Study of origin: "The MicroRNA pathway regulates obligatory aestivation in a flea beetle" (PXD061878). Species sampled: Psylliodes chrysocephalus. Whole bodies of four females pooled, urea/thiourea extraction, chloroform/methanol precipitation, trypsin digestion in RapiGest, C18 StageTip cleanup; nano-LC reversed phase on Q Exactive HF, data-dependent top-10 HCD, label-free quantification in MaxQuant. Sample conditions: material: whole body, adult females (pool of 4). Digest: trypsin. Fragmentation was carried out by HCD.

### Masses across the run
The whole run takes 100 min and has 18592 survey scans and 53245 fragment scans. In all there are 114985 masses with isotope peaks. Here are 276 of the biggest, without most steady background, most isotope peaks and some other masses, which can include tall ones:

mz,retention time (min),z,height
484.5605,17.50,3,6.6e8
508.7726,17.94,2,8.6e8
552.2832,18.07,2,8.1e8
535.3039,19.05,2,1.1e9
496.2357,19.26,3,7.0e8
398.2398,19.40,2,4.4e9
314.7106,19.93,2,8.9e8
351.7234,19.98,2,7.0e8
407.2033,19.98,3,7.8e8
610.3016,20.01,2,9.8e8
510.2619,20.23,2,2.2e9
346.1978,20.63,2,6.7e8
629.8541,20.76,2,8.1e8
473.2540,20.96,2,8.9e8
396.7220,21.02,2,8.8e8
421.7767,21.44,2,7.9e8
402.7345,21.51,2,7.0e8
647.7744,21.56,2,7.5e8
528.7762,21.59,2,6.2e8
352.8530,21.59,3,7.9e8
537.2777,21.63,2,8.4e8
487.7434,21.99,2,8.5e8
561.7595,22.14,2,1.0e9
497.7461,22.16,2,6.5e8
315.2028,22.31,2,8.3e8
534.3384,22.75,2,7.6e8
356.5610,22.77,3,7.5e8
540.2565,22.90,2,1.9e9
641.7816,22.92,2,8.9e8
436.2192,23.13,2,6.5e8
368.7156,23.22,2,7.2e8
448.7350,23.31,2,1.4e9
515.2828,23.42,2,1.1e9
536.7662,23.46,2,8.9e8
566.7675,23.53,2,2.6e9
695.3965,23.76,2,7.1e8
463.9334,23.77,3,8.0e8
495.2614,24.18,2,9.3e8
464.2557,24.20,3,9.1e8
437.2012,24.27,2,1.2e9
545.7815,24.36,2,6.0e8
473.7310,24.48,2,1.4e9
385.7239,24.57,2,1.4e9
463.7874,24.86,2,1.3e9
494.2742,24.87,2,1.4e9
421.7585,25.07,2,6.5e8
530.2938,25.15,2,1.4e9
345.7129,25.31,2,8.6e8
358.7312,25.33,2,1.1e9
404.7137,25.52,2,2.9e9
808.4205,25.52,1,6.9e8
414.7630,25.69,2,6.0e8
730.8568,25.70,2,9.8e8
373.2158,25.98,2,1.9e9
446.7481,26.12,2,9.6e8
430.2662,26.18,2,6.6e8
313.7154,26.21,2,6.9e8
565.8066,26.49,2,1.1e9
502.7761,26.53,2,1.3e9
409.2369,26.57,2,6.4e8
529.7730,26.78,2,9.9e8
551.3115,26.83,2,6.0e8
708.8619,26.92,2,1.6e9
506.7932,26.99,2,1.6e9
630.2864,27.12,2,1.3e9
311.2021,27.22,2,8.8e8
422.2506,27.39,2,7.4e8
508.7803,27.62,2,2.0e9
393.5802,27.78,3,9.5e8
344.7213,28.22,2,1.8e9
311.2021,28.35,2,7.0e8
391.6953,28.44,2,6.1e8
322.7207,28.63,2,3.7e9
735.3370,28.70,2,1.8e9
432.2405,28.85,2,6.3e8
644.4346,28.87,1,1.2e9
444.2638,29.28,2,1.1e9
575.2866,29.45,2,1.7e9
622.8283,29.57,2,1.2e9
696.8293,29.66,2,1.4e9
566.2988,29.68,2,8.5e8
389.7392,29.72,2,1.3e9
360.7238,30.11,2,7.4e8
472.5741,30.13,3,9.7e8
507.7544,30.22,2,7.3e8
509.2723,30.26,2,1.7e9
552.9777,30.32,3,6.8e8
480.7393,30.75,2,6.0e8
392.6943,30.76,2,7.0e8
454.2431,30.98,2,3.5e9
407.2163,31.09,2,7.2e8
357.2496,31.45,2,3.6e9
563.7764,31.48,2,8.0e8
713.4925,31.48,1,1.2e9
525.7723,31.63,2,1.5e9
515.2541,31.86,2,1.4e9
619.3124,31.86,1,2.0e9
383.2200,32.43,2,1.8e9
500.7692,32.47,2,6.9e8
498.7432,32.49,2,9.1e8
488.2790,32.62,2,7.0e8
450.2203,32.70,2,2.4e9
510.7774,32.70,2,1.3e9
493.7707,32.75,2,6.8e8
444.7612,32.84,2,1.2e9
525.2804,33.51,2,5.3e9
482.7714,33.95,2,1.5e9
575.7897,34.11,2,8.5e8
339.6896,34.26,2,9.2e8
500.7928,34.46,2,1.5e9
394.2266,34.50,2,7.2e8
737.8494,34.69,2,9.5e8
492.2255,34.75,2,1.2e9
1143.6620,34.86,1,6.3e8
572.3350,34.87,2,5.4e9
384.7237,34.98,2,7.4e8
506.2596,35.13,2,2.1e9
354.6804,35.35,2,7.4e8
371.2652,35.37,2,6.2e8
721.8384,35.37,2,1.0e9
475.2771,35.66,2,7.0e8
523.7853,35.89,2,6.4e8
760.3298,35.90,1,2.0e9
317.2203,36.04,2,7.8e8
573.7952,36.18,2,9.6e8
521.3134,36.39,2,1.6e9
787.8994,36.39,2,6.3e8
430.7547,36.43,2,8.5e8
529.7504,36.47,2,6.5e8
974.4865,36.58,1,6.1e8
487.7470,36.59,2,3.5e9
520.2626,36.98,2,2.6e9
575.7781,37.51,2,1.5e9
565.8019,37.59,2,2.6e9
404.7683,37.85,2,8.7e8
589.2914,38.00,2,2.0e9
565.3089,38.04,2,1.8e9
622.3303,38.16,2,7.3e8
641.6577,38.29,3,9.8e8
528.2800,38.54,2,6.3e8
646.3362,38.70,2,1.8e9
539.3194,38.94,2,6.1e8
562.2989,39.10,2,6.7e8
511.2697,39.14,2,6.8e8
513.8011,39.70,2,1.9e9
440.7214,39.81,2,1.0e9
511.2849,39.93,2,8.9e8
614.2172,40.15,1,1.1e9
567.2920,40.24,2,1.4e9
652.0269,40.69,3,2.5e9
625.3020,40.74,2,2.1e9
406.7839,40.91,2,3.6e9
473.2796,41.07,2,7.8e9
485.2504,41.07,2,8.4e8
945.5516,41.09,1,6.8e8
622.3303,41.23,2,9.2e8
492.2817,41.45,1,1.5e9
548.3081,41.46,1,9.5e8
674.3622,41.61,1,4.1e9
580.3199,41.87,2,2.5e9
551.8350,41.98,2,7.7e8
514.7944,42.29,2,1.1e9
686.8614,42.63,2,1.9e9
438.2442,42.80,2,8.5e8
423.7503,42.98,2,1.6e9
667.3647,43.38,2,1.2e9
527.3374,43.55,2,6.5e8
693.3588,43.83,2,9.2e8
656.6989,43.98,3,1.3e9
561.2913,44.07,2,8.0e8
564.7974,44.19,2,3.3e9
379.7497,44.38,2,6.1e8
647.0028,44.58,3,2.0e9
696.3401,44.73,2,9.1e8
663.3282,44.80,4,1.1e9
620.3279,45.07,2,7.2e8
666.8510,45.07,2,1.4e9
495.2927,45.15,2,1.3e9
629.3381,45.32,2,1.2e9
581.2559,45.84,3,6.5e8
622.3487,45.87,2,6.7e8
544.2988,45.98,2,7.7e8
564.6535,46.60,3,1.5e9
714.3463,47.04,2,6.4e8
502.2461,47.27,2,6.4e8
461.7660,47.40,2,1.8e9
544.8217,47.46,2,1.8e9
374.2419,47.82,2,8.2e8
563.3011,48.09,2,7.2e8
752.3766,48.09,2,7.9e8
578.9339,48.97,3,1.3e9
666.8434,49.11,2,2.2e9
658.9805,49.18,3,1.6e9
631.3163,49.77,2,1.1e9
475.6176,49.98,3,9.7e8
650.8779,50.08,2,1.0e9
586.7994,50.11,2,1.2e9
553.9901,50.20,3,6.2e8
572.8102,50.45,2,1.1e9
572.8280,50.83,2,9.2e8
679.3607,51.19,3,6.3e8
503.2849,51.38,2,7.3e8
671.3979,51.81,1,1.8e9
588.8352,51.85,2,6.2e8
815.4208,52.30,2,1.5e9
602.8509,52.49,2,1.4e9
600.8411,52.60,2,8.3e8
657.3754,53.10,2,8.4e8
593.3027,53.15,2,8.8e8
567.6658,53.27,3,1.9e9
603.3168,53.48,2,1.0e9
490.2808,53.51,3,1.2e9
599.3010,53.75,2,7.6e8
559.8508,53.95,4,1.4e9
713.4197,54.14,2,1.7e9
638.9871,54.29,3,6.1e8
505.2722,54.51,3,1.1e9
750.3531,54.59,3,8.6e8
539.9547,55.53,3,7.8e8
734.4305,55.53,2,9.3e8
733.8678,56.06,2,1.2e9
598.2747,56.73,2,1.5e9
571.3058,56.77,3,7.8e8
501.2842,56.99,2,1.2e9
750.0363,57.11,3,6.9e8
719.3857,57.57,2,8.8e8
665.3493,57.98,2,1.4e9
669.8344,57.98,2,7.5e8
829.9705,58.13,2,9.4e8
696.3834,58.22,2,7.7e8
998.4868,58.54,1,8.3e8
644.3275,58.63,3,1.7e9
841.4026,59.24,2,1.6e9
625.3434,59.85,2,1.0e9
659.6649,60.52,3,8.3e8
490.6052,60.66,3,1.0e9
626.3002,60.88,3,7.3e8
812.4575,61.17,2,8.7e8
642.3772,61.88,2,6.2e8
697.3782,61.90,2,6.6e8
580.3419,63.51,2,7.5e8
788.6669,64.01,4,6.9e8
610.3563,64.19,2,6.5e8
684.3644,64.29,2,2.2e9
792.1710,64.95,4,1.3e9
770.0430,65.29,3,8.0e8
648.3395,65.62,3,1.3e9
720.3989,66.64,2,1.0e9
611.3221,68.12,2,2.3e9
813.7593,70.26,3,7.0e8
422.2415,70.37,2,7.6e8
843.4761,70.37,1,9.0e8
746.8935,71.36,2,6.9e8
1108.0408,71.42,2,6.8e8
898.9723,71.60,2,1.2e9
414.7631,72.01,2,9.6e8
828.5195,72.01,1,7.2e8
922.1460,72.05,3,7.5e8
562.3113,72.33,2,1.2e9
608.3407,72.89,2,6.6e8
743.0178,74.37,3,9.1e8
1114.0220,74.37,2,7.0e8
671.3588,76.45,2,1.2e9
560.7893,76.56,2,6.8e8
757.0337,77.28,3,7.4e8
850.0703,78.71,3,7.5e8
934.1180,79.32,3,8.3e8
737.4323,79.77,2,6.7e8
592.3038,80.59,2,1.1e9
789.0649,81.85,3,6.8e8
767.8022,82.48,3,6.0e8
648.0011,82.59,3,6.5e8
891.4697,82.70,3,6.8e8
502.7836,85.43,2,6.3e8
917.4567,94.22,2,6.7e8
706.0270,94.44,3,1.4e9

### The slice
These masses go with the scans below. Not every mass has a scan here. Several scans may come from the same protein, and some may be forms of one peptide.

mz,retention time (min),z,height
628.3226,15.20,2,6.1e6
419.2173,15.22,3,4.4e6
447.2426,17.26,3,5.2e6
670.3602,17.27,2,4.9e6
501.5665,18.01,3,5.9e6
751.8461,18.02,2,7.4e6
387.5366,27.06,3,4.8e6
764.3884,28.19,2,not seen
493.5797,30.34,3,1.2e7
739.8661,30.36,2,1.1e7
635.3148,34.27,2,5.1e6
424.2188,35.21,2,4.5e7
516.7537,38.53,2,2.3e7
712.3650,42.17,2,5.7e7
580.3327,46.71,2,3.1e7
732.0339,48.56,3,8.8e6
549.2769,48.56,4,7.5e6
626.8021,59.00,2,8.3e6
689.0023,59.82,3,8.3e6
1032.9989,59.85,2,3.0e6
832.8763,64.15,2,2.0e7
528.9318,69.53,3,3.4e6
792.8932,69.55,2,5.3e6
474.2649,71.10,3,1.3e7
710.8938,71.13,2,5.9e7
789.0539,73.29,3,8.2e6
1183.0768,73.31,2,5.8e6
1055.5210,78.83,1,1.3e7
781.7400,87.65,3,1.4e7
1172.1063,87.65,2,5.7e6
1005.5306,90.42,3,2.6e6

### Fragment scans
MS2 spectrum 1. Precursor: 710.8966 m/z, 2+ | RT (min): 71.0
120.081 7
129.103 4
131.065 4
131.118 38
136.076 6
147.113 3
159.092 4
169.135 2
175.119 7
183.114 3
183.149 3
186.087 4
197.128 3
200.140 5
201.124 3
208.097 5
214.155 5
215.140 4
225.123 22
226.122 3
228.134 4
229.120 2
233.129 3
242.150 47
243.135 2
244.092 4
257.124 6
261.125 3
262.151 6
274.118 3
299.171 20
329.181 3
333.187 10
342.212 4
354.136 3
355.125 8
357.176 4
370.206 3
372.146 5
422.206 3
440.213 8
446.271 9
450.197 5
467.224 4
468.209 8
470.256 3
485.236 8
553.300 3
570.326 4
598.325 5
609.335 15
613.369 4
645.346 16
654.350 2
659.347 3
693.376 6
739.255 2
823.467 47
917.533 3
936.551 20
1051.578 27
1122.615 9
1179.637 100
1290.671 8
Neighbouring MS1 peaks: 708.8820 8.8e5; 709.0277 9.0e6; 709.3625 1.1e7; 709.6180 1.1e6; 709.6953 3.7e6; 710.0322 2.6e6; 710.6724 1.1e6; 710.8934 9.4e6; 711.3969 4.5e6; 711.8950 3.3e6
Ions assigned:
  175.119 y1 +R
  262.151 y2 +S
  333.187 y3 +A
  446.271 y4 +L
  609.335 y5 +Y
  823.467 y7 +LT
  936.551 y8 +I
  1051.578 y9 +D
  1122.615 y10 +A
  1179.637 y11 +G
  654.350 y12 2+ +Q
  242.150 b2 +LQ
  299.171 b3 +G
  370.206 b4 +A
  485.236 b5 +D
  598.325 b6 +I
  553.300 y10-NH3 2+
  1290.671 y12-NH3
  645.346 y12-H2O 2+
  225.123 b2-NH3
  467.224 b5-H2O
  468.209 b5-NH3
  214.155 a2
  342.212 a4
  570.326 a6
  186.087 internal QG
  197.128 internal LT-H2O
  201.124 internal DI-CO
  215.140 internal LT
  229.120 internal DI
  244.092 internal GAD
  257.124 internal QGA
  357.176 internal GADI
  136.076 imm. Y
Interpretation: LQGADILTYLASR
How sure: 0.99
Next best: none found

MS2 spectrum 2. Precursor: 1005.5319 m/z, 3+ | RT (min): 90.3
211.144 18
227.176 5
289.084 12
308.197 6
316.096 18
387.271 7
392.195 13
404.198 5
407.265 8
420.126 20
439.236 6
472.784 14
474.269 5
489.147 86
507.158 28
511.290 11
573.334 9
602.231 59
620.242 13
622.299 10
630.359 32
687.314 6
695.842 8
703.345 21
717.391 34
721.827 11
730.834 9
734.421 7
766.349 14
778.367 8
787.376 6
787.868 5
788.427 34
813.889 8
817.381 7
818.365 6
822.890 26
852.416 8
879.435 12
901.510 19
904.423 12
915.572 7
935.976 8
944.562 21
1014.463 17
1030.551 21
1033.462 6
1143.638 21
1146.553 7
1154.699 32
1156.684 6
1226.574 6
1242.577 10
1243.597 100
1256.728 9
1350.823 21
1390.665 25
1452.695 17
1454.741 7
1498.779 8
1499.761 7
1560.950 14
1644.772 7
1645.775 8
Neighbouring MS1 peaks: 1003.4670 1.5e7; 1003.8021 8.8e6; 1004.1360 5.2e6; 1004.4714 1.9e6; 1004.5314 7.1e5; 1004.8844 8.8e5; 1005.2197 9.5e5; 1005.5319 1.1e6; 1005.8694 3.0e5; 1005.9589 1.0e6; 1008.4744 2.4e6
Ions assigned:
  387.271 y3 +LVR
  573.334 y5 +GE
  630.359 y6 +G
  717.391 y7 +S
  788.427 y8 +A
  901.510 y9 +L
  1030.551 y10 +E
  1143.638 y11 +L
  1256.728 y12 +I
  227.176 b2 +LI
  687.314 b12 2+
  730.834 b13 2+ +S
  787.376 b14 2+ +L
  1644.772 b15 +A
  822.890 b15 2+
  879.435 b16 2+ +L
  935.976 b17 2+ +I
  721.827 b13-H2O 2+
  778.367 b14-H2O 2+
  813.889 b15-H2O 2+
  1645.775 b15 13C
Interpretation: LISLHDAYETDDSLALILELASGGELVR isolated at M+1
How sure: 0.99
Next best: none found

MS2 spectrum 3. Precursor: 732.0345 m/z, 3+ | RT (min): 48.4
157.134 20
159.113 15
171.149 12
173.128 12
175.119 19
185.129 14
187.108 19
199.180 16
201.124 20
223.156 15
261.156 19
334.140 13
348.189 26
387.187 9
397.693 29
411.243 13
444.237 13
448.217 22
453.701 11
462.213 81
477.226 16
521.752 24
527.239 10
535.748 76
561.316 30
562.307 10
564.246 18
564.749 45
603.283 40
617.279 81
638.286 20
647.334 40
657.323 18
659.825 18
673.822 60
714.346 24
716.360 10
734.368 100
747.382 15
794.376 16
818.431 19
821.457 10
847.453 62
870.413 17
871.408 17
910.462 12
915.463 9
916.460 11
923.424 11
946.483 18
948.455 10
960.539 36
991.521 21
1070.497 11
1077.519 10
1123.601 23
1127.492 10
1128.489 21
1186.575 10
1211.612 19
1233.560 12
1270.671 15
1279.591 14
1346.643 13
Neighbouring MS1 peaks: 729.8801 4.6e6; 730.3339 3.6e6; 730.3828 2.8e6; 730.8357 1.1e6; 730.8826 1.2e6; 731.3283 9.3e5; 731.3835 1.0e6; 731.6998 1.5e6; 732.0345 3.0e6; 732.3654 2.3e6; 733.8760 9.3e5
Ions assigned:
  261.156 y2 +NK
  348.189 y3 +S
  477.226 y4 +E
  647.334 y6 +GL
  734.368 y7 +S
  847.453 y8 +I
  960.539 y9 +L
  1123.601 y10 +Y
  562.307 y10 2+
  1270.671 y11 +F
  657.323 b6
  794.376 b7 +H
  397.693 b7 2+
  923.424 b8 +E
  462.213 b8 2+
  1070.497 b9 +F
  535.748 b9 2+
  1233.560 b10 +Y
  617.279 b10 2+
  1346.643 b11 +L
  673.822 b11 2+
  716.360 y7-H2O
  453.701 b8-NH3 2+
  527.239 b9-NH3 2+
  173.128 internal IS-CO
  201.124 internal IS
  387.187 internal SGLE
Interpretation: KADNIDHEFYLISGLESNK isolated at M+1
How sure: 0.99
Next best: none found

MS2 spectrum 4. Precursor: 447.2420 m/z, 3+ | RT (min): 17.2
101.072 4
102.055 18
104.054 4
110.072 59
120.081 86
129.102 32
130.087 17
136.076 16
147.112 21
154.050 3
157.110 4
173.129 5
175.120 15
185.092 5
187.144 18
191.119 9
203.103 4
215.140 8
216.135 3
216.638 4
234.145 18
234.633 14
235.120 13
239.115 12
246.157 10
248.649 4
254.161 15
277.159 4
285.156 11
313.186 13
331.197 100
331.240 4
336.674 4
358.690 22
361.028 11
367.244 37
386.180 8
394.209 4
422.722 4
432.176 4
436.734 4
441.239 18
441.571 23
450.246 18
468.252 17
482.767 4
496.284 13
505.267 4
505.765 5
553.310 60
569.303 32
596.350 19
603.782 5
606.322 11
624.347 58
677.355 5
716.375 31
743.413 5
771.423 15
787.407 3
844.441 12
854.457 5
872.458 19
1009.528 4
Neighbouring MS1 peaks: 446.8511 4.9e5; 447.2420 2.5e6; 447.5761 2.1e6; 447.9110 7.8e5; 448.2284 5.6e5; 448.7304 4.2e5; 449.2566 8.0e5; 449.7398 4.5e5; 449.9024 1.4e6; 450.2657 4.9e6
Ions assigned:
  147.112 y1 +K
  234.145 y2 +S
  331.197 y3 +P
  468.252 y4 +H
  234.633 y4 2+
  569.303 y5 +T
  285.156 y5 2+
  716.375 y6 +F
  358.690 y6 2+
  787.407 y7 +A
  394.209 y7 2+
  844.441 y8 +G
  422.722 y8 2+
  254.161 b2 +RP
  367.244 b3 +L
  496.284 b4 +E
  248.649 b4 2+
  553.310 b5 +G
  277.159 b5 2+
  624.347 b6 +A
  771.423 b7 +F
  872.458 b8 +T
  436.734 b8 2+
  1009.528 b9 +H
  505.267 b9 2+
  129.102 y1-H2O
  130.087 y1-NH3
  216.135 y2-H2O
  313.186 y3-H2O
  450.246 y4-H2O
  175.120 b3-H2O 2+
  854.457 b8-H2O
  596.350 a6
  441.239 parent-H2O 3+
  441.571 parent-NH3 3+
  185.092 internal PS
  235.120 internal HP
  239.115 internal TH
  386.180 internal FTH
  102.055 imm. E
  110.072 imm. H
  120.081 imm. F
  505.765 b9 2+ 13C
Interpretation: RPLEGAFTHPSK
How sure: 0.99
Next best: none found

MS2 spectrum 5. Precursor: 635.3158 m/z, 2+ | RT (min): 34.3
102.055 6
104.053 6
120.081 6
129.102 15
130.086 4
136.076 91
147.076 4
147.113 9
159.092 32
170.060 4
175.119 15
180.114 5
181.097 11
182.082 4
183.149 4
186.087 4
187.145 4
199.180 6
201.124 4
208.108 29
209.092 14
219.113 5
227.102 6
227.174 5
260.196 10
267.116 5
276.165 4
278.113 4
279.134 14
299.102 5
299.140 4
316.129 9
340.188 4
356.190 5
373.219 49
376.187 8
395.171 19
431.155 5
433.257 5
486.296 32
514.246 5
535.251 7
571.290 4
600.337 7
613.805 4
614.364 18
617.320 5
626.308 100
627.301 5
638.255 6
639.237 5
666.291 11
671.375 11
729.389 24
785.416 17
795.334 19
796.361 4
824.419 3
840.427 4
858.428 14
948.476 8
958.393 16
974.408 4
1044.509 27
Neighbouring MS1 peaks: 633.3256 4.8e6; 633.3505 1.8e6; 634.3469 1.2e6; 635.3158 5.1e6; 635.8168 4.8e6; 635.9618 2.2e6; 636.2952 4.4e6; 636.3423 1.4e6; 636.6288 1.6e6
Ions assigned:
  175.119 y1 +R
  276.165 y2 +T
  373.219 y3 +P
  486.296 y4 +L
  614.364 y5 +Q
  729.389 y6 +D
  858.428 y7 +E
  1044.509 y8 +W
  571.290 y9 2+ +P
  356.190 y3-NH3
  840.427 y7-H2O
  514.246 y8-NH3 2+
  208.108 b2-H2O
  209.092 b2-NH3
  395.171 b3-NH3
  638.255 b5-H2O
  639.237 b5-NH3
  626.308 parent-H2O 2+
  316.129 internal WE
  431.155 internal WED
  102.055 imm. E
  159.092 imm. W
Interpretation: QPWEDQLPTR
How sure: 0.99
Next best: none found
Probable co-eluting peptide: KGYDAMEYYNANPELK, charge 3, m/z 635.96; its peaks: y1 147.113, y2 260.196, b5 535.251, y5 600.337, b6 666.291, y6 671.375, y7 785.416, b7 795.334, y8 948.476, b8 958.393

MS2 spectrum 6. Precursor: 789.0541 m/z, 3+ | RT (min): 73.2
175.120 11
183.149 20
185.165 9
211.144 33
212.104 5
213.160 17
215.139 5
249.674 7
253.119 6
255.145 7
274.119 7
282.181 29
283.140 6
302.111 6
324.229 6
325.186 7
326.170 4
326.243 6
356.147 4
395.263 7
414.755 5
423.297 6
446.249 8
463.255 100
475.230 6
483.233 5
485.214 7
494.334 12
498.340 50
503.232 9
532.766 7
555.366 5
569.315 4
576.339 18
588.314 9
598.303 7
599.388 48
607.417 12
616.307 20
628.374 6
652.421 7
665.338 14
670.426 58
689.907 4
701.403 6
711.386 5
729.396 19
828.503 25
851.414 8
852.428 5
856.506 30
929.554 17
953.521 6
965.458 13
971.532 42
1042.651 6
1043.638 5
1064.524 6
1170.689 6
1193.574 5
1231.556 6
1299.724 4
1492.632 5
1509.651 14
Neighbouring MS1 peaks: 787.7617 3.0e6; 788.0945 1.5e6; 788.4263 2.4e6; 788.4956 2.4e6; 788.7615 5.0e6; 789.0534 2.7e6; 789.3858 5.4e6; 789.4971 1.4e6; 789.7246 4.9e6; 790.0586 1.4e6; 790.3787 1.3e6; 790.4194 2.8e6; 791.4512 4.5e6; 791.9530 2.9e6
Ions assigned:
  175.120 y1 +R
  498.340 y4 +PII
  249.674 y4 2+
  599.388 y5 +T
  670.426 y6 +A
  856.506 y7 +W
  971.532 y8 +D
  212.104 b3 +GPG
  283.140 b4 +A
  503.232 b6 +GY
  616.307 b7 +I
  729.396 b8 +I
  1231.556 b13
  1509.651 b15 +YD
  652.421 y6-H2O
  953.521 y8-H2O
  485.214 b6-H2O
  598.303 b7-H2O
  711.386 b8-H2O
  1492.632 b15-NH3
  255.145 a4
  475.230 a6
  588.314 a7
  701.403 a8
  183.149 internal PI-CO
  211.144 internal PI
  324.229 internal PII
Interpretation: GPGAGYIISDENGYDWATPIIR
How sure: 0.99
Next best: none found

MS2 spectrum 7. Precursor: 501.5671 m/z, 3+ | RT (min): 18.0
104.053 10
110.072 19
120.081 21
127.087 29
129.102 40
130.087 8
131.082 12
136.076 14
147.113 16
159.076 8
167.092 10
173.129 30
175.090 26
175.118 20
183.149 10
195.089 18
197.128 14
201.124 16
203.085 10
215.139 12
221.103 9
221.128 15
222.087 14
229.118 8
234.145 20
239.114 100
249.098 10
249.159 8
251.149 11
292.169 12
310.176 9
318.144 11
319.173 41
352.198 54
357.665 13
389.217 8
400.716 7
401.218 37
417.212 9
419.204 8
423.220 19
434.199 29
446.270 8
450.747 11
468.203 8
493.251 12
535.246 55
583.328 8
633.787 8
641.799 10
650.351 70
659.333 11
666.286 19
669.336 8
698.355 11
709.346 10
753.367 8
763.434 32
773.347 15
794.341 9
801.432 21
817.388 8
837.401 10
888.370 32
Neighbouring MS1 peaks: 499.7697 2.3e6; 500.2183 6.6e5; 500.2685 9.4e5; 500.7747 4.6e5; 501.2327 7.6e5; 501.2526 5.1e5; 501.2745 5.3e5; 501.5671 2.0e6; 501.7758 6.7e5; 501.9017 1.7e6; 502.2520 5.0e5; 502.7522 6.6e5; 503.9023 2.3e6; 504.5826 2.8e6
Ions assigned:
  175.118 y1 +R
  319.173 y3 +SG
  434.199 y4 +D
  535.246 y5 +T
  666.286 y6 +M
  794.341 y7 +Q
  203.085 b2 +AM
  468.203 b4 +QH
  709.346 b6 +LQ
  837.401 b7 +Q
  419.204 b7 2+
  641.799 y11-H2O 2+
  175.090 a2
  104.053 imm. M
  110.072 imm. H
Interpretation: AMQHLQQMTDSGR
How sure: 0.99
Next best: none found
Probable co-eluting peptide: THLPGYVSK, charge 2, m/z 501.27; its peaks: y1 147.113, y2 234.145, b2 239.114, b3 352.198, y6 650.351, b6 669.336, y7 763.434

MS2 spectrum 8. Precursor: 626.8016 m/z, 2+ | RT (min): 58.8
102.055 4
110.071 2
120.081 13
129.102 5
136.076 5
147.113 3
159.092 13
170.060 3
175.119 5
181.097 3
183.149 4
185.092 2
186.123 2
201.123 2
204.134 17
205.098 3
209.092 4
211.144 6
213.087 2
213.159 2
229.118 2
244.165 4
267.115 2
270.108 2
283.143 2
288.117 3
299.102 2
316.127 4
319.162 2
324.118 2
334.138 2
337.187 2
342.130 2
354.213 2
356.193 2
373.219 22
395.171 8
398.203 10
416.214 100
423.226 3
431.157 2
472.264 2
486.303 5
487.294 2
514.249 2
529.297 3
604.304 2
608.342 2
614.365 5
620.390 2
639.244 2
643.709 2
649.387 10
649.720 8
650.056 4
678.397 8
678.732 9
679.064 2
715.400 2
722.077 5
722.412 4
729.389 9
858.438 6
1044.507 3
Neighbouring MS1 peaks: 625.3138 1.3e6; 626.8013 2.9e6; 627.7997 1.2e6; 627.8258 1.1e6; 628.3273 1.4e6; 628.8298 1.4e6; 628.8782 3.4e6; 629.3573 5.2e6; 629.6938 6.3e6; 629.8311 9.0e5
Compared with scan 5, the neutral mass is about 17.03 Da lighter. Shared peaks include that scan's y1, y3, y4, y5, y6, y7 and y8.
Ions assigned:
  175.119 y1 +R
  373.219 y3 +PT
  486.303 y4 +L
  614.365 y5 +Q
  729.389 y6 +D
  858.438 y7 +E
  1044.507 y8 +W
  209.092 b2 +(-17.03)-QP
  395.171 b3 +W
  639.244 b5 +ED
  356.193 y3-NH3
  514.249 y8-NH3 2+
  181.097 a2
  431.157 internal WED
  102.055 imm. E
  159.092 imm. W
Interpretation: (-17.03)-QPWEDQLPTR
How sure: 0.99
Next best: none found

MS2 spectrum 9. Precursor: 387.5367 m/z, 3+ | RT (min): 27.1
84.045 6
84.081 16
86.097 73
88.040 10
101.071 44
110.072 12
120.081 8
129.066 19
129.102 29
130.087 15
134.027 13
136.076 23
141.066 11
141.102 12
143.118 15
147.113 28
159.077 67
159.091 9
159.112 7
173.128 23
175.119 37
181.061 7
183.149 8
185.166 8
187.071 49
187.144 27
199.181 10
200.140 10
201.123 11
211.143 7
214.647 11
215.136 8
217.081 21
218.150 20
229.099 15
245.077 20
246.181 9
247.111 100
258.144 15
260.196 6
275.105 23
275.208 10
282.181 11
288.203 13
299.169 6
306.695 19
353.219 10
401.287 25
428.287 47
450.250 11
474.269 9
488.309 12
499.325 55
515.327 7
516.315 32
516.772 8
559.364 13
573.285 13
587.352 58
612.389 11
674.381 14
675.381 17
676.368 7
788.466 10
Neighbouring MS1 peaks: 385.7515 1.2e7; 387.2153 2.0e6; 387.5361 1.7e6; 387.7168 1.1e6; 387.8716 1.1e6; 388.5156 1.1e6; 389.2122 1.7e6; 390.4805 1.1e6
Ions assigned:
  147.113 y1 +K
  275.208 y2 +K
  675.381 y5 +DWV
  788.466 y6 +L
  516.772 y8 2+ +DE
  129.066 b2 +GA
  129.102 y1-H2O
  130.087 y1-NH3
  450.250 y7-H2O 2+
  101.071 a2
  84.045 imm. E-H2O
  84.081 imm. K-NH3
  86.097 imm. L/I
  88.040 imm. D
  159.091 imm. W
Interpretation: GADELDWVKK
How sure: 0.99
Next best: none found

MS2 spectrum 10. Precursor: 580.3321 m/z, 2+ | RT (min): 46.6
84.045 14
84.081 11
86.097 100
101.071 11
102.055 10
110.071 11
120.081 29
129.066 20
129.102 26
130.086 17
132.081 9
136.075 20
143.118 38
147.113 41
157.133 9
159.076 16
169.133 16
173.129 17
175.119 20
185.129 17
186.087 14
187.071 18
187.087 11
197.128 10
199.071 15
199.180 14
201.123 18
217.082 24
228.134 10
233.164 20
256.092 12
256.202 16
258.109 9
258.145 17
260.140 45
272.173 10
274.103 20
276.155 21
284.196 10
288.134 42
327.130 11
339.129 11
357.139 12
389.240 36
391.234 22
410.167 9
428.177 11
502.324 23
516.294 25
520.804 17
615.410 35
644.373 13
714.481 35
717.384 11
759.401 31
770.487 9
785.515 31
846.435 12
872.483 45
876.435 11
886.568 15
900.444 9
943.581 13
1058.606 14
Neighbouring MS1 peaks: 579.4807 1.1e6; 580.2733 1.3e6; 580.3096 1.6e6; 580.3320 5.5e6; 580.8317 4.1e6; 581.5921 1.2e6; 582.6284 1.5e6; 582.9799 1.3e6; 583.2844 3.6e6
Ions assigned:
  147.113 y1 +K
  276.155 y2 +E
  389.240 y3 +L
  502.324 y4 +I
  615.410 y5 +L
  714.481 y6 +V
  785.515 y7 +A
  886.568 y8 +T
  943.581 y9 +G
  1058.606 y10 +N(+0.98)
  217.082 b2 +TN(+0.98)
  274.103 b3 +G
  129.102 y1-H2O
  130.086 y1-NH3
  258.145 y2-H2O
  520.804 y10-H2O 2+
  199.071 b2-H2O
  256.092 b3-H2O
  357.139 b4-H2O
  428.177 b5-H2O
  159.076 internal GT
  284.196 internal AVL
  84.045 imm. E-H2O
  84.081 imm. K-NH3
  86.097 imm. L/I
  102.055 imm. E
Interpretation: TN(+0.98)GTAVLILEK
How sure: 0.99
Next best: none found

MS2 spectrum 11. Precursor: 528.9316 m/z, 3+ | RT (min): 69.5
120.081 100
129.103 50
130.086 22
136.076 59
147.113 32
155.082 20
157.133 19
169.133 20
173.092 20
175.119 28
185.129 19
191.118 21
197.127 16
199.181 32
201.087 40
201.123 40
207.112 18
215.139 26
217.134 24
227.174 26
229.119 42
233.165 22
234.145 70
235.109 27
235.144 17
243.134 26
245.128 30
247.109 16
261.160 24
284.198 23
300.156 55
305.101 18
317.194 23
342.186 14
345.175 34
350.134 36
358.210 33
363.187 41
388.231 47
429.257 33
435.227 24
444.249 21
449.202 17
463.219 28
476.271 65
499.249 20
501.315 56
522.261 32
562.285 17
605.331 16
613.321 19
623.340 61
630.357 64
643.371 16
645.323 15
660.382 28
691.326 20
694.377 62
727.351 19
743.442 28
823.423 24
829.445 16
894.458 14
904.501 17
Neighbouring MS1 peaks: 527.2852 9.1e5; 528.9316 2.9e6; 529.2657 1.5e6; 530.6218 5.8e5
Ions assigned:
  147.113 y1 +K
  234.145 y2 +S
  363.187 y3 +E
  476.271 y4 +L
  623.340 y5 +F
  694.377 y6 +A
  823.423 y7 +E
  894.458 y8 +A
  229.119 b2 +LD
  300.156 b3 +A
  463.219 b4 +Y
  562.285 b5 +V
  691.326 b6 +E
  129.103 y1-H2O
  130.086 y1-NH3
  345.175 y3-H2O
  173.092 y3-H2O 2+
  605.331 y5-H2O
  727.351 y13-H2O 2+
  201.123 a2
  435.227 a4
  201.087 internal EA
  207.112 internal AY-CO
  215.139 internal LE-CO
  233.165 internal FL-CO
  235.109 internal AY
  243.134 internal LE
  261.160 internal FL
  350.134 internal DAY
  449.202 internal DAYV
  120.081 imm. F
  136.076 imm. Y
Interpretation: LDAYVEAEAFLESK
How sure: 0.99
Next best: none found

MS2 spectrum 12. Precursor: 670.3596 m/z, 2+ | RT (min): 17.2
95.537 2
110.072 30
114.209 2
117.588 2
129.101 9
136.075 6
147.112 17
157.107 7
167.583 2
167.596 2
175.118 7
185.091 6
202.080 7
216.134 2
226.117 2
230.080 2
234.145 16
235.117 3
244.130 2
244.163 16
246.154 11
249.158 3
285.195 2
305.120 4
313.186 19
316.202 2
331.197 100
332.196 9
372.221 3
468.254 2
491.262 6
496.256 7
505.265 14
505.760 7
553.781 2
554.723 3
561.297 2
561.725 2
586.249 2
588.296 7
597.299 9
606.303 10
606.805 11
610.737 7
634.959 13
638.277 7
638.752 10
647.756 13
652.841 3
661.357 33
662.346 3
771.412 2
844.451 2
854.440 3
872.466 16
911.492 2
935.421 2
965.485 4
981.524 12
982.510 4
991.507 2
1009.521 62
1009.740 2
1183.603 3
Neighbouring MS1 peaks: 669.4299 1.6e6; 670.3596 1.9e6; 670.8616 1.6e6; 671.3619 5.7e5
Same neutral mass as scan 4, in a different charge state and at about the same time. Shared peaks include scan 4's b7, b8, b9, b9 2+, y1, y2, y3 and y4.
Ions assigned:
  147.112 y1 +K
  234.145 y2 +S
  331.197 y3 +P
  468.254 y4 +H
  1183.603 y11
  771.412 b7
  872.466 b8 +T
  1009.521 b9 +H
  505.265 b9 2+
  553.781 b10 2+ +P
  597.299 b11 2+ +S
  129.101 y1-H2O
  216.134 y2-H2O
  313.186 y3-H2O
  854.440 b8-H2O
  991.507 b9-H2O
  496.256 b9-H2O 2+
  588.296 b11-H2O 2+
  981.524 a9
  661.357 parent-H2O 2+
  185.091 internal PS
  235.117 internal HP
  110.072 imm. H
Interpretation: RPLEGAFTHPSK
How sure: 0.99
Next best: none found

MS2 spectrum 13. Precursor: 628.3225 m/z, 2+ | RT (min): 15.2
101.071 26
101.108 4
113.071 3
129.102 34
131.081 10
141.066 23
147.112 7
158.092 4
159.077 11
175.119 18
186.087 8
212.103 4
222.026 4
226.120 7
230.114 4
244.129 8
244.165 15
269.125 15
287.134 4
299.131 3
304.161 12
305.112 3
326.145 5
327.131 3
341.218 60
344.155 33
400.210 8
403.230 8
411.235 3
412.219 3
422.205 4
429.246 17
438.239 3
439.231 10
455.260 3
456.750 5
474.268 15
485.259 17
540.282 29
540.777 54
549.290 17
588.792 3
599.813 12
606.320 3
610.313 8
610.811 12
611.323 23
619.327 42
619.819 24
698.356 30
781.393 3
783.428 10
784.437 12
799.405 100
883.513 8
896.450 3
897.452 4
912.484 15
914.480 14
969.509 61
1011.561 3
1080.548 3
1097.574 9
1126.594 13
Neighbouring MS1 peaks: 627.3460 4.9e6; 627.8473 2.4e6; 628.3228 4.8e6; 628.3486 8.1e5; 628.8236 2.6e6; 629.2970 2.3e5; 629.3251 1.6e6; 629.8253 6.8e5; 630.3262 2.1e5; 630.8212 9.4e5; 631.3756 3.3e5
Ions assigned:
  175.119 y1 +R
  304.161 y2 +E
  403.230 y3 +V
  474.268 y4 +A
  611.323 y5 +H
  698.356 y6 +S
  799.405 y7 +T
  400.210 y7 2+
  912.484 y8 +I
  456.750 y8 2+
  969.509 y9 +G
  485.259 y9 2+
  1097.574 y10 +Q
  549.290 y10 2+
  599.813 y11 2+ +T
  159.077 b2 +GT
  287.134 b3 +Q
  344.155 b4 +G
  158.092 y1-NH3
  781.393 y7-H2O
  1080.548 y10-NH3
  540.777 y10-NH3 2+
  141.066 b2-H2O
  269.125 b3-H2O
  326.145 b4-H2O
  327.131 b4-NH3
  439.231 b5-H2O
  540.282 b6-H2O
  131.081 a2
  619.327 parent-H2O 2+
  619.819 parent-NH3 2+
  186.087 internal QG
  212.103 internal TQ-H2O
  230.114 internal TQ
  101.071 imm. Q
Interpretation: GTQGITSHAVER
How sure: 0.99
Next best: none found

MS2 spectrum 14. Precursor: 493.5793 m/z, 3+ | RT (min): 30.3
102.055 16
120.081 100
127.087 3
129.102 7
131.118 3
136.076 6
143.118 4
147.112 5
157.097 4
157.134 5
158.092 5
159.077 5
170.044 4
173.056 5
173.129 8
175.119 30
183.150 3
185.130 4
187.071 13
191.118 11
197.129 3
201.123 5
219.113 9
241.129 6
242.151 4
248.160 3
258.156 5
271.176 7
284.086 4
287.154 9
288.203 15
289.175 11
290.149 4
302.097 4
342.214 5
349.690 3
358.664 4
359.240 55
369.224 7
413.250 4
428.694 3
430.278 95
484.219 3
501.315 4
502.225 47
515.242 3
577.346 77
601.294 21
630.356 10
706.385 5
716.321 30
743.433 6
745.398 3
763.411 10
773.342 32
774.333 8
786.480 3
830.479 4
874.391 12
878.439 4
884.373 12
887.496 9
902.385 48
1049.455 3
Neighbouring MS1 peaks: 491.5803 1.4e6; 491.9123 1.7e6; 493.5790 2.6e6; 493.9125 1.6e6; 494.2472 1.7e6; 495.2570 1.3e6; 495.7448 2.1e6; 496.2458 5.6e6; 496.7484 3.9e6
Ions assigned:
  175.119 y1 +R
  288.203 y2 +L
  359.240 y3 +A
  430.278 y4 +A
  577.346 y5 +F
  289.175 y5 2+
  706.385 y6 +E
  763.411 y7 +G
  878.439 y8 +D
  258.156 b2 +TR
  502.225 b4 +ED
  601.294 b5 +V
  716.321 b6 +D
  358.664 b6 2+
  773.342 b7 +G
  902.385 b8 +E
  1049.455 b9 +F
  158.092 y1-NH3
  271.176 y2-NH3
  342.214 y3-NH3
  413.250 y4-NH3
  745.398 y7-H2O
  241.129 b2-NH3
  484.219 b4-H2O
  884.373 b8-H2O
  874.391 a8
  157.134 internal AL-CO
  159.077 internal GE-CO
  173.056 internal DG
  185.130 internal AL
  187.071 internal GE
  191.118 internal FA-CO
  219.113 internal FA
  284.086 internal DGE-H2O
  290.149 internal FAA
  302.097 internal DGE
  102.055 imm. E
  120.081 imm. F
Interpretation: TREDVDGEFAALR
How sure: 0.99
Next best: none found

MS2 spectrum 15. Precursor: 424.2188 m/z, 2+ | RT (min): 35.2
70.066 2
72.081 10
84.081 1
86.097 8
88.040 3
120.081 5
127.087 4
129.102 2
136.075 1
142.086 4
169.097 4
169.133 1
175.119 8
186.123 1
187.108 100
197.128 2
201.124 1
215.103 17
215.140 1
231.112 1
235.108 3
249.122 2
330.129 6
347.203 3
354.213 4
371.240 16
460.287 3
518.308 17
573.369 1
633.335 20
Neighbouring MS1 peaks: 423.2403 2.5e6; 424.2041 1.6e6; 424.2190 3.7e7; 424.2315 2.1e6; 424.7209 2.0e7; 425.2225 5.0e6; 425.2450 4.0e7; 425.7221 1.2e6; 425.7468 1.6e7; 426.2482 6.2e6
Ions assigned:
  175.119 y1 +R
  371.240 y3 +PV
  518.308 y4 +F
  633.335 y5 +D
  215.103 b2 +DV
  330.129 b3 +D
  354.213 y3-NH3
  88.040 a1
  187.108 a2
  169.133 internal PV-CO
  197.128 internal PV
  70.066 imm. P
  72.081 imm. V
  120.081 imm. F
Interpretation: DVDFPVR
How sure: 0.95
Next best: none found

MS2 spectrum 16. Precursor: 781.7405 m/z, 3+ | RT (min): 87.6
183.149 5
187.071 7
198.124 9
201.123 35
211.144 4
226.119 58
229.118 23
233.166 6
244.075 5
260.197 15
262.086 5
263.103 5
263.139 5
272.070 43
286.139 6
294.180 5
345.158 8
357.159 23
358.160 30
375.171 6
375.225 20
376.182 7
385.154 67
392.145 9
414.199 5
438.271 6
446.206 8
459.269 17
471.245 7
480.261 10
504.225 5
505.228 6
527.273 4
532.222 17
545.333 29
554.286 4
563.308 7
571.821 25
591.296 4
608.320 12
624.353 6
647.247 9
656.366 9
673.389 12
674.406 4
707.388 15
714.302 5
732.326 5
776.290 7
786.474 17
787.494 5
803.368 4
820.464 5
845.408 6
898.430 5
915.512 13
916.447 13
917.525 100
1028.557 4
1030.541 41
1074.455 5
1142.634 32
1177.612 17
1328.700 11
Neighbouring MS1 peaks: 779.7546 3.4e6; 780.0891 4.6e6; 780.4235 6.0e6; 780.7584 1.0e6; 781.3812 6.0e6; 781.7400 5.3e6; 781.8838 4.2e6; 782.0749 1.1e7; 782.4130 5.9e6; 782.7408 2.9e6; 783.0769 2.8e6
Ions assigned:
  294.180 y2 +FK
  480.261 y3 +W
  608.320 y4 +Q
  707.388 y5 +V
  820.464 y6 +I
  917.525 y7 +P
  459.269 y7 2+
  1142.634 y9 +PQ
  571.821 y9 2+
  1328.700 y11 +GE
  229.118 b2 +DL
  358.160 b3 +E
  471.245 b4 +L
  732.326 b6 +TC(+57.02)
  845.408 b7 +L
  916.447 b8 +A
  591.296 y4-NH3
  1028.557 y8-NH3
  563.308 y9-NH3 2+
  554.286 b5-H2O
  898.430 b8-H2O
  201.123 a2
  183.149 internal PI-CO
  187.071 internal GE
  198.124 internal PQ-CO
  211.144 internal PI
  226.119 internal PQ
  244.075 internal TC(+57.02)-H2O
  262.086 internal TC(+57.02)
  286.139 internal VGE
  345.158 internal C(+57.02)LA
  357.159 internal LTC(+57.02)-H2O
  375.171 internal LTC(+57.02)
  438.271 internal QPIV
  446.206 internal TC(+57.02)LA
  624.353 internal PIVQW
Interpretation: DLELTC(+57.02)LAVGEPQPIVQWFK
How sure: 0.99
Next best: none found

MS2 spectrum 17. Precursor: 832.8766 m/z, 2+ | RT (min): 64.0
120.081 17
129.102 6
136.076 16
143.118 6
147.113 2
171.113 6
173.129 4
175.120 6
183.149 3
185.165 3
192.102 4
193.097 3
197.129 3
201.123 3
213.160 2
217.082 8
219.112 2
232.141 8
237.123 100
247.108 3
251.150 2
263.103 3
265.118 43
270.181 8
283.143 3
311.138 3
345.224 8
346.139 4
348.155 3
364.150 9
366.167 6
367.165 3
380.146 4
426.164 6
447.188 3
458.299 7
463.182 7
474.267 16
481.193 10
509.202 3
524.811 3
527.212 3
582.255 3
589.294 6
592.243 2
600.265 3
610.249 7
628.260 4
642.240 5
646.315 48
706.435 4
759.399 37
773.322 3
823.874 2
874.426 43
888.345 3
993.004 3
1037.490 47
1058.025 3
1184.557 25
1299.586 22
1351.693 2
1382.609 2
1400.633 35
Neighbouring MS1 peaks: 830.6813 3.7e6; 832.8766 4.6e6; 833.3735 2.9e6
Ions assigned:
  175.120 y1 +R
  232.141 y2 +G
  345.224 y3 +L
  474.267 y4 +E
  589.294 y5 +D
  646.315 y6 +G
  759.399 y7 +I
  874.426 y8 +D
  1037.490 y9 +Y
  1184.557 y10 +F
  1299.586 y11 +D
  1400.633 y12 +T
  265.118 b2 +TY
  366.167 b3 +T
  481.193 b4 +D
  628.260 b5 +F
  247.108 b2-H2O
  348.155 b3-H2O
  463.182 b4-H2O
  610.249 b5-H2O
  888.345 b7-H2O
  237.123 a2
  600.265 a5
  823.874 parent-H2O 2+
  143.118 internal IG-CO
  171.113 internal IG
  217.082 internal TD
  263.103 internal DF
  283.143 internal FY-CO
  311.138 internal FY
  346.139 internal TDF-H2O
  364.150 internal TDF
  380.146 internal YTD
  426.164 internal DFY
  527.212 internal YTDF
  120.081 imm. F
  136.076 imm. Y
Interpretation: TYTDFYDIGDELGR
How sure: 0.99
Next best: none found

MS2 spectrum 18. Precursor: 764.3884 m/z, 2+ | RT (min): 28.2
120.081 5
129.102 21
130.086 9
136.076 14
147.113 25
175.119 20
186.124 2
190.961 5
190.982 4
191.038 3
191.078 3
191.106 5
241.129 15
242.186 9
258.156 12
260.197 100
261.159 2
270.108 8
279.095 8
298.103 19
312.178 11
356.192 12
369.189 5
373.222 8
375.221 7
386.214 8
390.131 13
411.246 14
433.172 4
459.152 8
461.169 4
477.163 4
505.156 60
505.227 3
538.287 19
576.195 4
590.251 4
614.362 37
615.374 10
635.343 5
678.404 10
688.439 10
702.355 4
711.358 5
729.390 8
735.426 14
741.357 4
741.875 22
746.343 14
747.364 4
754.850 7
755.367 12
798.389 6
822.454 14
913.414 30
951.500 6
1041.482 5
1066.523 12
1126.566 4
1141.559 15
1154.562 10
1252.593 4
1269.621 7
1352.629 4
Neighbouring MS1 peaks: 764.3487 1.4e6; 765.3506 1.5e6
Ions assigned:
  175.119 y1 +R
  373.222 y3 +PT
  614.362 y5 +QL
  729.390 y6 +D
  1141.559 y9 +PWE
  1269.621 y10 +Q
  258.156 b2 +TR
  386.214 b3 +Q
  798.389 b6 +PWE
  913.414 b7 +D
  1041.482 b8 +Q
  1154.562 b9 +L
  356.192 y3-NH3
  1252.593 y10-NH3
  241.129 b2-NH3
  369.189 b3-NH3
  1126.566 a9
  755.367 parent-NH3 2+
Interpretation: TRQPWEDQLPTR isolated at M+1
How sure: 0.99
Next best: none found

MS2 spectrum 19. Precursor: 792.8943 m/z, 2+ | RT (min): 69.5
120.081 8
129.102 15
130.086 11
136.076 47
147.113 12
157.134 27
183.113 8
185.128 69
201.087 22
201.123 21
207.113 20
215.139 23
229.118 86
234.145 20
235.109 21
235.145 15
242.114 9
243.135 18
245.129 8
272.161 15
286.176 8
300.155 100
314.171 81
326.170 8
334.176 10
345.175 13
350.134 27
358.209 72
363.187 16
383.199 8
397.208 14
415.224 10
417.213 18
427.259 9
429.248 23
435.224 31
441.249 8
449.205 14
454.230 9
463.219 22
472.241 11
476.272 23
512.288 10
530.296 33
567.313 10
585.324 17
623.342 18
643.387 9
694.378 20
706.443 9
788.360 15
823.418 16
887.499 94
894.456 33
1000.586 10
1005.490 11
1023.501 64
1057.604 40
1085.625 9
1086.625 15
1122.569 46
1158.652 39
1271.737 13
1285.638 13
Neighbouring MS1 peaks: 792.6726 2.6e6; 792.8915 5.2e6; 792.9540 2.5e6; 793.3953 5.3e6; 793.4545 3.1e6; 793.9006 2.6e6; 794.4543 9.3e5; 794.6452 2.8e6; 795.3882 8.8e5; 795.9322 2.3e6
Same neutral mass as scan 11, at another charge and at about the same time. Shared peaks include that scan's y1, y2, y3, y4, y5, y6, y7 and y8.
Ions assigned:
  147.113 y1 +K
  234.145 y2 +S
  363.187 y3 +E
  476.272 y4 +L
  623.342 y5 +F
  694.378 y6 +A
  823.418 y7 +E
  894.456 y8 +A
  1023.501 y9 +E
  1122.569 y10 +V
  1285.638 y11 +Y
  229.118 b2 +LD
  300.155 b3 +A
  463.219 b4 +Y
  129.102 y1-H2O
  130.086 y1-NH3
  345.175 y3-H2O
  1005.490 y9-H2O
  201.123 a2
  272.161 a3
  435.224 a4
  334.176 internal AYV
  350.134 internal DAY
  449.205 internal DAYV
  120.081 imm. F
  136.076 imm. Y
Interpretation: LDAYVEAEAFLESK
How sure: 0.99
Next best: none found
Probable co-eluting peptide: IAELTGLPFITAPNK, charge 2, m/z 792.95; its peaks: b2 185.128, b3 314.171, y3 358.209, y4 429.248, y5 530.296, b6 585.324, y8 887.499, y9 1000.586, y10 1057.604, y11 1158.652, y12 1271.737

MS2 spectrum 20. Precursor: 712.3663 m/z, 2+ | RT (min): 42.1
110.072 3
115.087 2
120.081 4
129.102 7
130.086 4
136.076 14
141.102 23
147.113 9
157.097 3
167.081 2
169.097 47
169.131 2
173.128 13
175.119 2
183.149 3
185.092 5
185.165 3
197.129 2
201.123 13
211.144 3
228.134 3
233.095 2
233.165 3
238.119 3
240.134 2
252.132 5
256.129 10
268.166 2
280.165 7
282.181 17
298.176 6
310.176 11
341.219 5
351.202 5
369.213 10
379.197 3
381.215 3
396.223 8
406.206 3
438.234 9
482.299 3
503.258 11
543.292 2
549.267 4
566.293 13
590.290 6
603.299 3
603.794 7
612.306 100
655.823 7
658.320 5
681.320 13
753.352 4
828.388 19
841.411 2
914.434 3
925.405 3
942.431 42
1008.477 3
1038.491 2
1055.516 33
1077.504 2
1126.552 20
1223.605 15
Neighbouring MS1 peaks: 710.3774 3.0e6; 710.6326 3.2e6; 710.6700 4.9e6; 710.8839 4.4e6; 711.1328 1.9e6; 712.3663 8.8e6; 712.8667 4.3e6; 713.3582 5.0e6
Ions assigned:
  147.113 y1 +K
  310.176 y2 +Y
  381.215 y3 +A
  438.234 y4 +G
  566.293 y5 +Q
  681.320 y6 +D
  828.388 y7 +F
  942.431 y8 +N
  1055.516 y9 +L
  1126.552 y10 +A
  1223.605 y11 +P
  612.306 y11 2+
  655.823 y12 2+ +S
  201.123 b2 +LS
  298.176 b3 +P
  369.213 b4 +A
  482.299 b5 +L
  129.102 y1-H2O
  130.086 y1-NH3
  549.267 y5-NH3
  925.405 y8-NH3
  1038.491 y9-NH3
  603.299 y11-H2O 2+
  603.794 y11-NH3 2+
  280.165 b3-H2O
  351.202 b4-H2O
  841.411 b8-NH3
  173.128 a2
  341.219 a4
  141.102 internal PA-CO
  157.097 internal SP-CO
  167.081 internal SP-H2O
  169.097 internal PA
  185.092 internal SP
  228.134 internal LN
  238.119 internal SPA-H2O
  256.129 internal SPA
  282.181 internal PAL
  396.223 internal PALN
  543.292 internal PALNF
  658.320 internal PALNFD
  120.081 imm. F
  136.076 imm. Y
Interpretation: LSPALNFDQGAYK
How sure: 0.99
Next best: none found

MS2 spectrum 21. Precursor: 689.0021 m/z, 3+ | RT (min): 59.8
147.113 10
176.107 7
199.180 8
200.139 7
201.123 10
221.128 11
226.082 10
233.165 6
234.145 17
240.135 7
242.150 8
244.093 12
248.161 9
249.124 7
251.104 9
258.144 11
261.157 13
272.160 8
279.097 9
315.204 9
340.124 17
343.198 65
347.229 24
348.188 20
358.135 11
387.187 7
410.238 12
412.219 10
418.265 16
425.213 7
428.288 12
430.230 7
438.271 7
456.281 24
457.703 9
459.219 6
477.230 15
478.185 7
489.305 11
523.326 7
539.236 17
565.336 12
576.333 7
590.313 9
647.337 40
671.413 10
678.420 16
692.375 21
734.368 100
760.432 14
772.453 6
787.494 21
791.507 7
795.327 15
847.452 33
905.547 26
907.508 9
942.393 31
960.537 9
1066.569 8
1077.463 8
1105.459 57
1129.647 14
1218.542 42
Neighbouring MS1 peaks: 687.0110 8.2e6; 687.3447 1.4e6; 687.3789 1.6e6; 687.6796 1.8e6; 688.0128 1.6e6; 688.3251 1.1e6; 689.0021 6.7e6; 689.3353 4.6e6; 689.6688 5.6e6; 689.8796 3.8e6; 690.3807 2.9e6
Ions assigned:
  147.113 y1 +K
  261.157 y2 +N
  348.188 y3 +S
  477.230 y4 +E
  590.313 y5 +L
  647.337 y6 +G
  734.368 y7 +S
  847.452 y8 +I
  960.537 y9 +L
  795.327 b7
  942.393 b8 +F
  1105.459 b9 +Y
  1218.542 b10 +L
  459.219 y4-H2O
  1077.463 a9
  240.135 internal ISG-H2O
  258.144 internal ISG
  387.187 internal SGLE
Interpretation: ADNIDHEFYLISGLESNK
How sure: 0.99
Next best: none found
Probable co-eluting peptide: ENNINIIFAVTK, charge 2, m/z 688.39; its peaks: b2 244.093, y2 248.161, y3 347.229, b3 358.135, y4 418.265, y5 565.336, y6 678.420, y7 791.507, y8 905.547

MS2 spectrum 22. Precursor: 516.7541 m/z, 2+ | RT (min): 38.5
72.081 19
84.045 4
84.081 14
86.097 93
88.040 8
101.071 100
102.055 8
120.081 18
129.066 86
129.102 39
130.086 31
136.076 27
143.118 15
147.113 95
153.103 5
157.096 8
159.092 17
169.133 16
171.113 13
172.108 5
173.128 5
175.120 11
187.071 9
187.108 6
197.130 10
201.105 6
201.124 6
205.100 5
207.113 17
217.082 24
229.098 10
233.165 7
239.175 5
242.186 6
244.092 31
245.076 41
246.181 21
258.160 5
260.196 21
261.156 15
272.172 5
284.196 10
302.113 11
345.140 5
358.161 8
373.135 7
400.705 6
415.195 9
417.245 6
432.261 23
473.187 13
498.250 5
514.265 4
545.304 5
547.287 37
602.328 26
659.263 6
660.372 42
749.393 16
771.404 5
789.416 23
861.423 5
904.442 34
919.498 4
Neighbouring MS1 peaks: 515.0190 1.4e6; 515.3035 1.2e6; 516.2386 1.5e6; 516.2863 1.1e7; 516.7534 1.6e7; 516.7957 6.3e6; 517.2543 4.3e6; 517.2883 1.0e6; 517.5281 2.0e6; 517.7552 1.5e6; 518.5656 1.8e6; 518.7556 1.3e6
Compared with scan 9, the neutral mass is about 128.09 Da lighter. The peaks in common include that scan's b2 and y1. Shifted by that mass: scan 9's y5 to 547.287 (y4 here), y6 to 660.372 (y5 here).
Ions assigned:
  147.113 y1 +K
  246.181 y2 +V
  432.261 y3 +W
  547.287 y4 +D
  660.372 y5 +L
  789.416 y6 +E
  904.442 y7 +D
  129.066 b2 +GA
  244.092 b3 +D
  373.135 b4 +E
  129.102 y1-H2O
  130.086 y1-NH3
  771.404 y6-H2O
  101.071 a2
  345.140 a4
  187.071 internal AD
  217.082 internal DE-CO
  245.076 internal DE
  302.113 internal DW
  358.161 internal DEL
  415.195 internal LDW
  473.187 internal DELD
  514.265 internal LDWV
  72.081 imm. V
  84.045 imm. E-H2O
  84.081 imm. K-NH3
  86.097 imm. L/I
  88.040 imm. D
  102.055 imm. E
  159.092 imm. W
Interpretation: GADELDWVK
How sure: 0.99
Next best: none found

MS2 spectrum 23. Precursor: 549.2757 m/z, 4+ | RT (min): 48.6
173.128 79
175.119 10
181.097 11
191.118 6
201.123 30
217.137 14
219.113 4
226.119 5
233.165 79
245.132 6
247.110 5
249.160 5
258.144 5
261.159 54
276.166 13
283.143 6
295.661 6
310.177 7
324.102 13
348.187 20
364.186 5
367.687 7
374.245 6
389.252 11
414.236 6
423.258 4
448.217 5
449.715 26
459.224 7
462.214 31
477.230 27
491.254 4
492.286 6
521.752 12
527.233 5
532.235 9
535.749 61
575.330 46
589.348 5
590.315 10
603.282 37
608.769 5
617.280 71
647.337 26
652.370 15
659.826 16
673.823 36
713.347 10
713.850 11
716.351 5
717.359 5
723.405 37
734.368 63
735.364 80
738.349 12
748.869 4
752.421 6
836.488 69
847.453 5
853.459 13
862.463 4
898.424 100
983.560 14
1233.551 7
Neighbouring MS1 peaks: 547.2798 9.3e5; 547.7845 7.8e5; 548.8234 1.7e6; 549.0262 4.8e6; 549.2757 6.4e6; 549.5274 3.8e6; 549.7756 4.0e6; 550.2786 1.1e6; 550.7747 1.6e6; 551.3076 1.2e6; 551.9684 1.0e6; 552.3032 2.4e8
Ions assigned:
  261.159 y2 +NK
  348.187 y3 +S
  477.230 y4 +E
  590.315 y5 +L
  295.661 y5 2+
  647.337 y6 +G
  734.368 y7 +S
  367.687 y7 2+
  847.453 y8 +I
  462.214 b8 2+
  535.749 b9 2+ +F
  1233.551 b10 +Y
  617.280 b10 2+
  673.823 b11 2+ +L
  459.224 y4-H2O
  716.351 y7-H2O
  527.233 b9-NH3 2+
  608.769 b10-NH3 2+
  258.144 internal ISG
  717.359 y7-H2O 13C
Interpretation: KADNIDHEFYLISGLESNK isolated at M+1
How sure: 0.99
Next best: none found

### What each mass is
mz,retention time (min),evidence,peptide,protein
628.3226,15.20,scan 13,GTQGITSHAVER,Obscurin (A0A9P0GFX6)
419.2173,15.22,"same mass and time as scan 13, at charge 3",GTQGITSHAVER,Obscurin (A0A9P0GFX6)
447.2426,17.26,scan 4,RPLEGAFTHPSK,Obscurin (A0A9P0GFX6)
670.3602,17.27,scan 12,RPLEGAFTHPSK,Obscurin (A0A9P0GFX6)
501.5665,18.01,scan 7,AMQHLQQMTDSGR,Obscurin (A0A9P0GFX6)
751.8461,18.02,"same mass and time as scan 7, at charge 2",AMQHLQQMTDSGR,Obscurin (A0A9P0GFX6)
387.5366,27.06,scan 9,GADELDWVKK,Obscurin (A0A9P0GFX6)
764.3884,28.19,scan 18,TRQPWEDQLPTR isolated at M+1,Obscurin (A0A9P0GFX6)
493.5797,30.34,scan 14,TREDVDGEFAALR,Obscurin (A0A9P0GFX6)
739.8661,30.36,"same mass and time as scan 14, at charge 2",TREDVDGEFAALR,Obscurin (A0A9P0GFX6)
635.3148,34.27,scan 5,QPWEDQLPTR,Obscurin (A0A9P0GFX6)
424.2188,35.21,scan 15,DVDFPVR,Obscurin (A0A9P0GFX6)
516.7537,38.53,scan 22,GADELDWVK,Obscurin (A0A9P0GFX6)
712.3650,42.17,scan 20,LSPALNFDQGAYK,Obscurin (A0A9P0GFX6)
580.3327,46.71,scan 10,TN(+0.98)GTAVLILEK,Obscurin (A0A9P0GFX6)
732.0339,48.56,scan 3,KADNIDHEFYLISGLESNK isolated at M+1,Obscurin (A0A9P0GFX6)
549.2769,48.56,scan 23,KADNIDHEFYLISGLESNK isolated at M+1,Obscurin (A0A9P0GFX6)
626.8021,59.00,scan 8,(-17.03)-QPWEDQLPTR,Obscurin (A0A9P0GFX6)
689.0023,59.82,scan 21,ADNIDHEFYLISGLESNK,Obscurin (A0A9P0GFX6)
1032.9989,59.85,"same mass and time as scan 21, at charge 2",ADNIDHEFYLISGLESNK,Obscurin (A0A9P0GFX6)
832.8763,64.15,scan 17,TYTDFYDIGDELGR,Obscurin (A0A9P0GFX6)
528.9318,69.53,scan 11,LDAYVEAEAFLESK,Obscurin (A0A9P0GFX6)
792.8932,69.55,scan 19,LDAYVEAEAFLESK,Obscurin (A0A9P0GFX6)
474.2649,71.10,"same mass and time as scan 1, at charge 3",LQGADILTYLASR,Obscurin (A0A9P0GFX6)
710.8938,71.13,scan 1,LQGADILTYLASR,Obscurin (A0A9P0GFX6)
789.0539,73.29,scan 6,GPGAGYIISDENGYDWATPIIR,Obscurin (A0A9P0GFX6)
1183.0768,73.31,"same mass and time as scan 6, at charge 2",GPGAGYIISDENGYDWATPIIR,Obscurin (A0A9P0GFX6)
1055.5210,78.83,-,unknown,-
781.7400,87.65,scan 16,DLELTC(+57.02)LAVGEPQPIVQWFK,Obscurin (A0A9P0GFX6)
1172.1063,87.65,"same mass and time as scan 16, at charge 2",DLELTC(+57.02)LAVGEPQPIVQWFK,Obscurin (A0A9P0GFX6)
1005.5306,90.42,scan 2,LISLHDAYETDDSLALILELASGGELVR isolated at M+1,Obscurin (A0A9P0GFX6)

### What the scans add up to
- Scans 1, 2, 3, 4, 5, 6, 7, 8, 9, 10, 11, 12, 13, 14, 15, 16, 17, 18, 19, 20, 21, 22 and 23: 19 peptides of Obscurin (PSYICH_LOCUS8494, A0A9P0GFX6). These scans cover residues 3405-3430, 3466-3493, 3705-3716, 3740-3751, 3780-3786, 3798-3819, 3863-3876, 3898-3917, 3942-3954, 4016-4043, 4082-4094, 4161-4173 and 4189-4212 of its 4436 residues.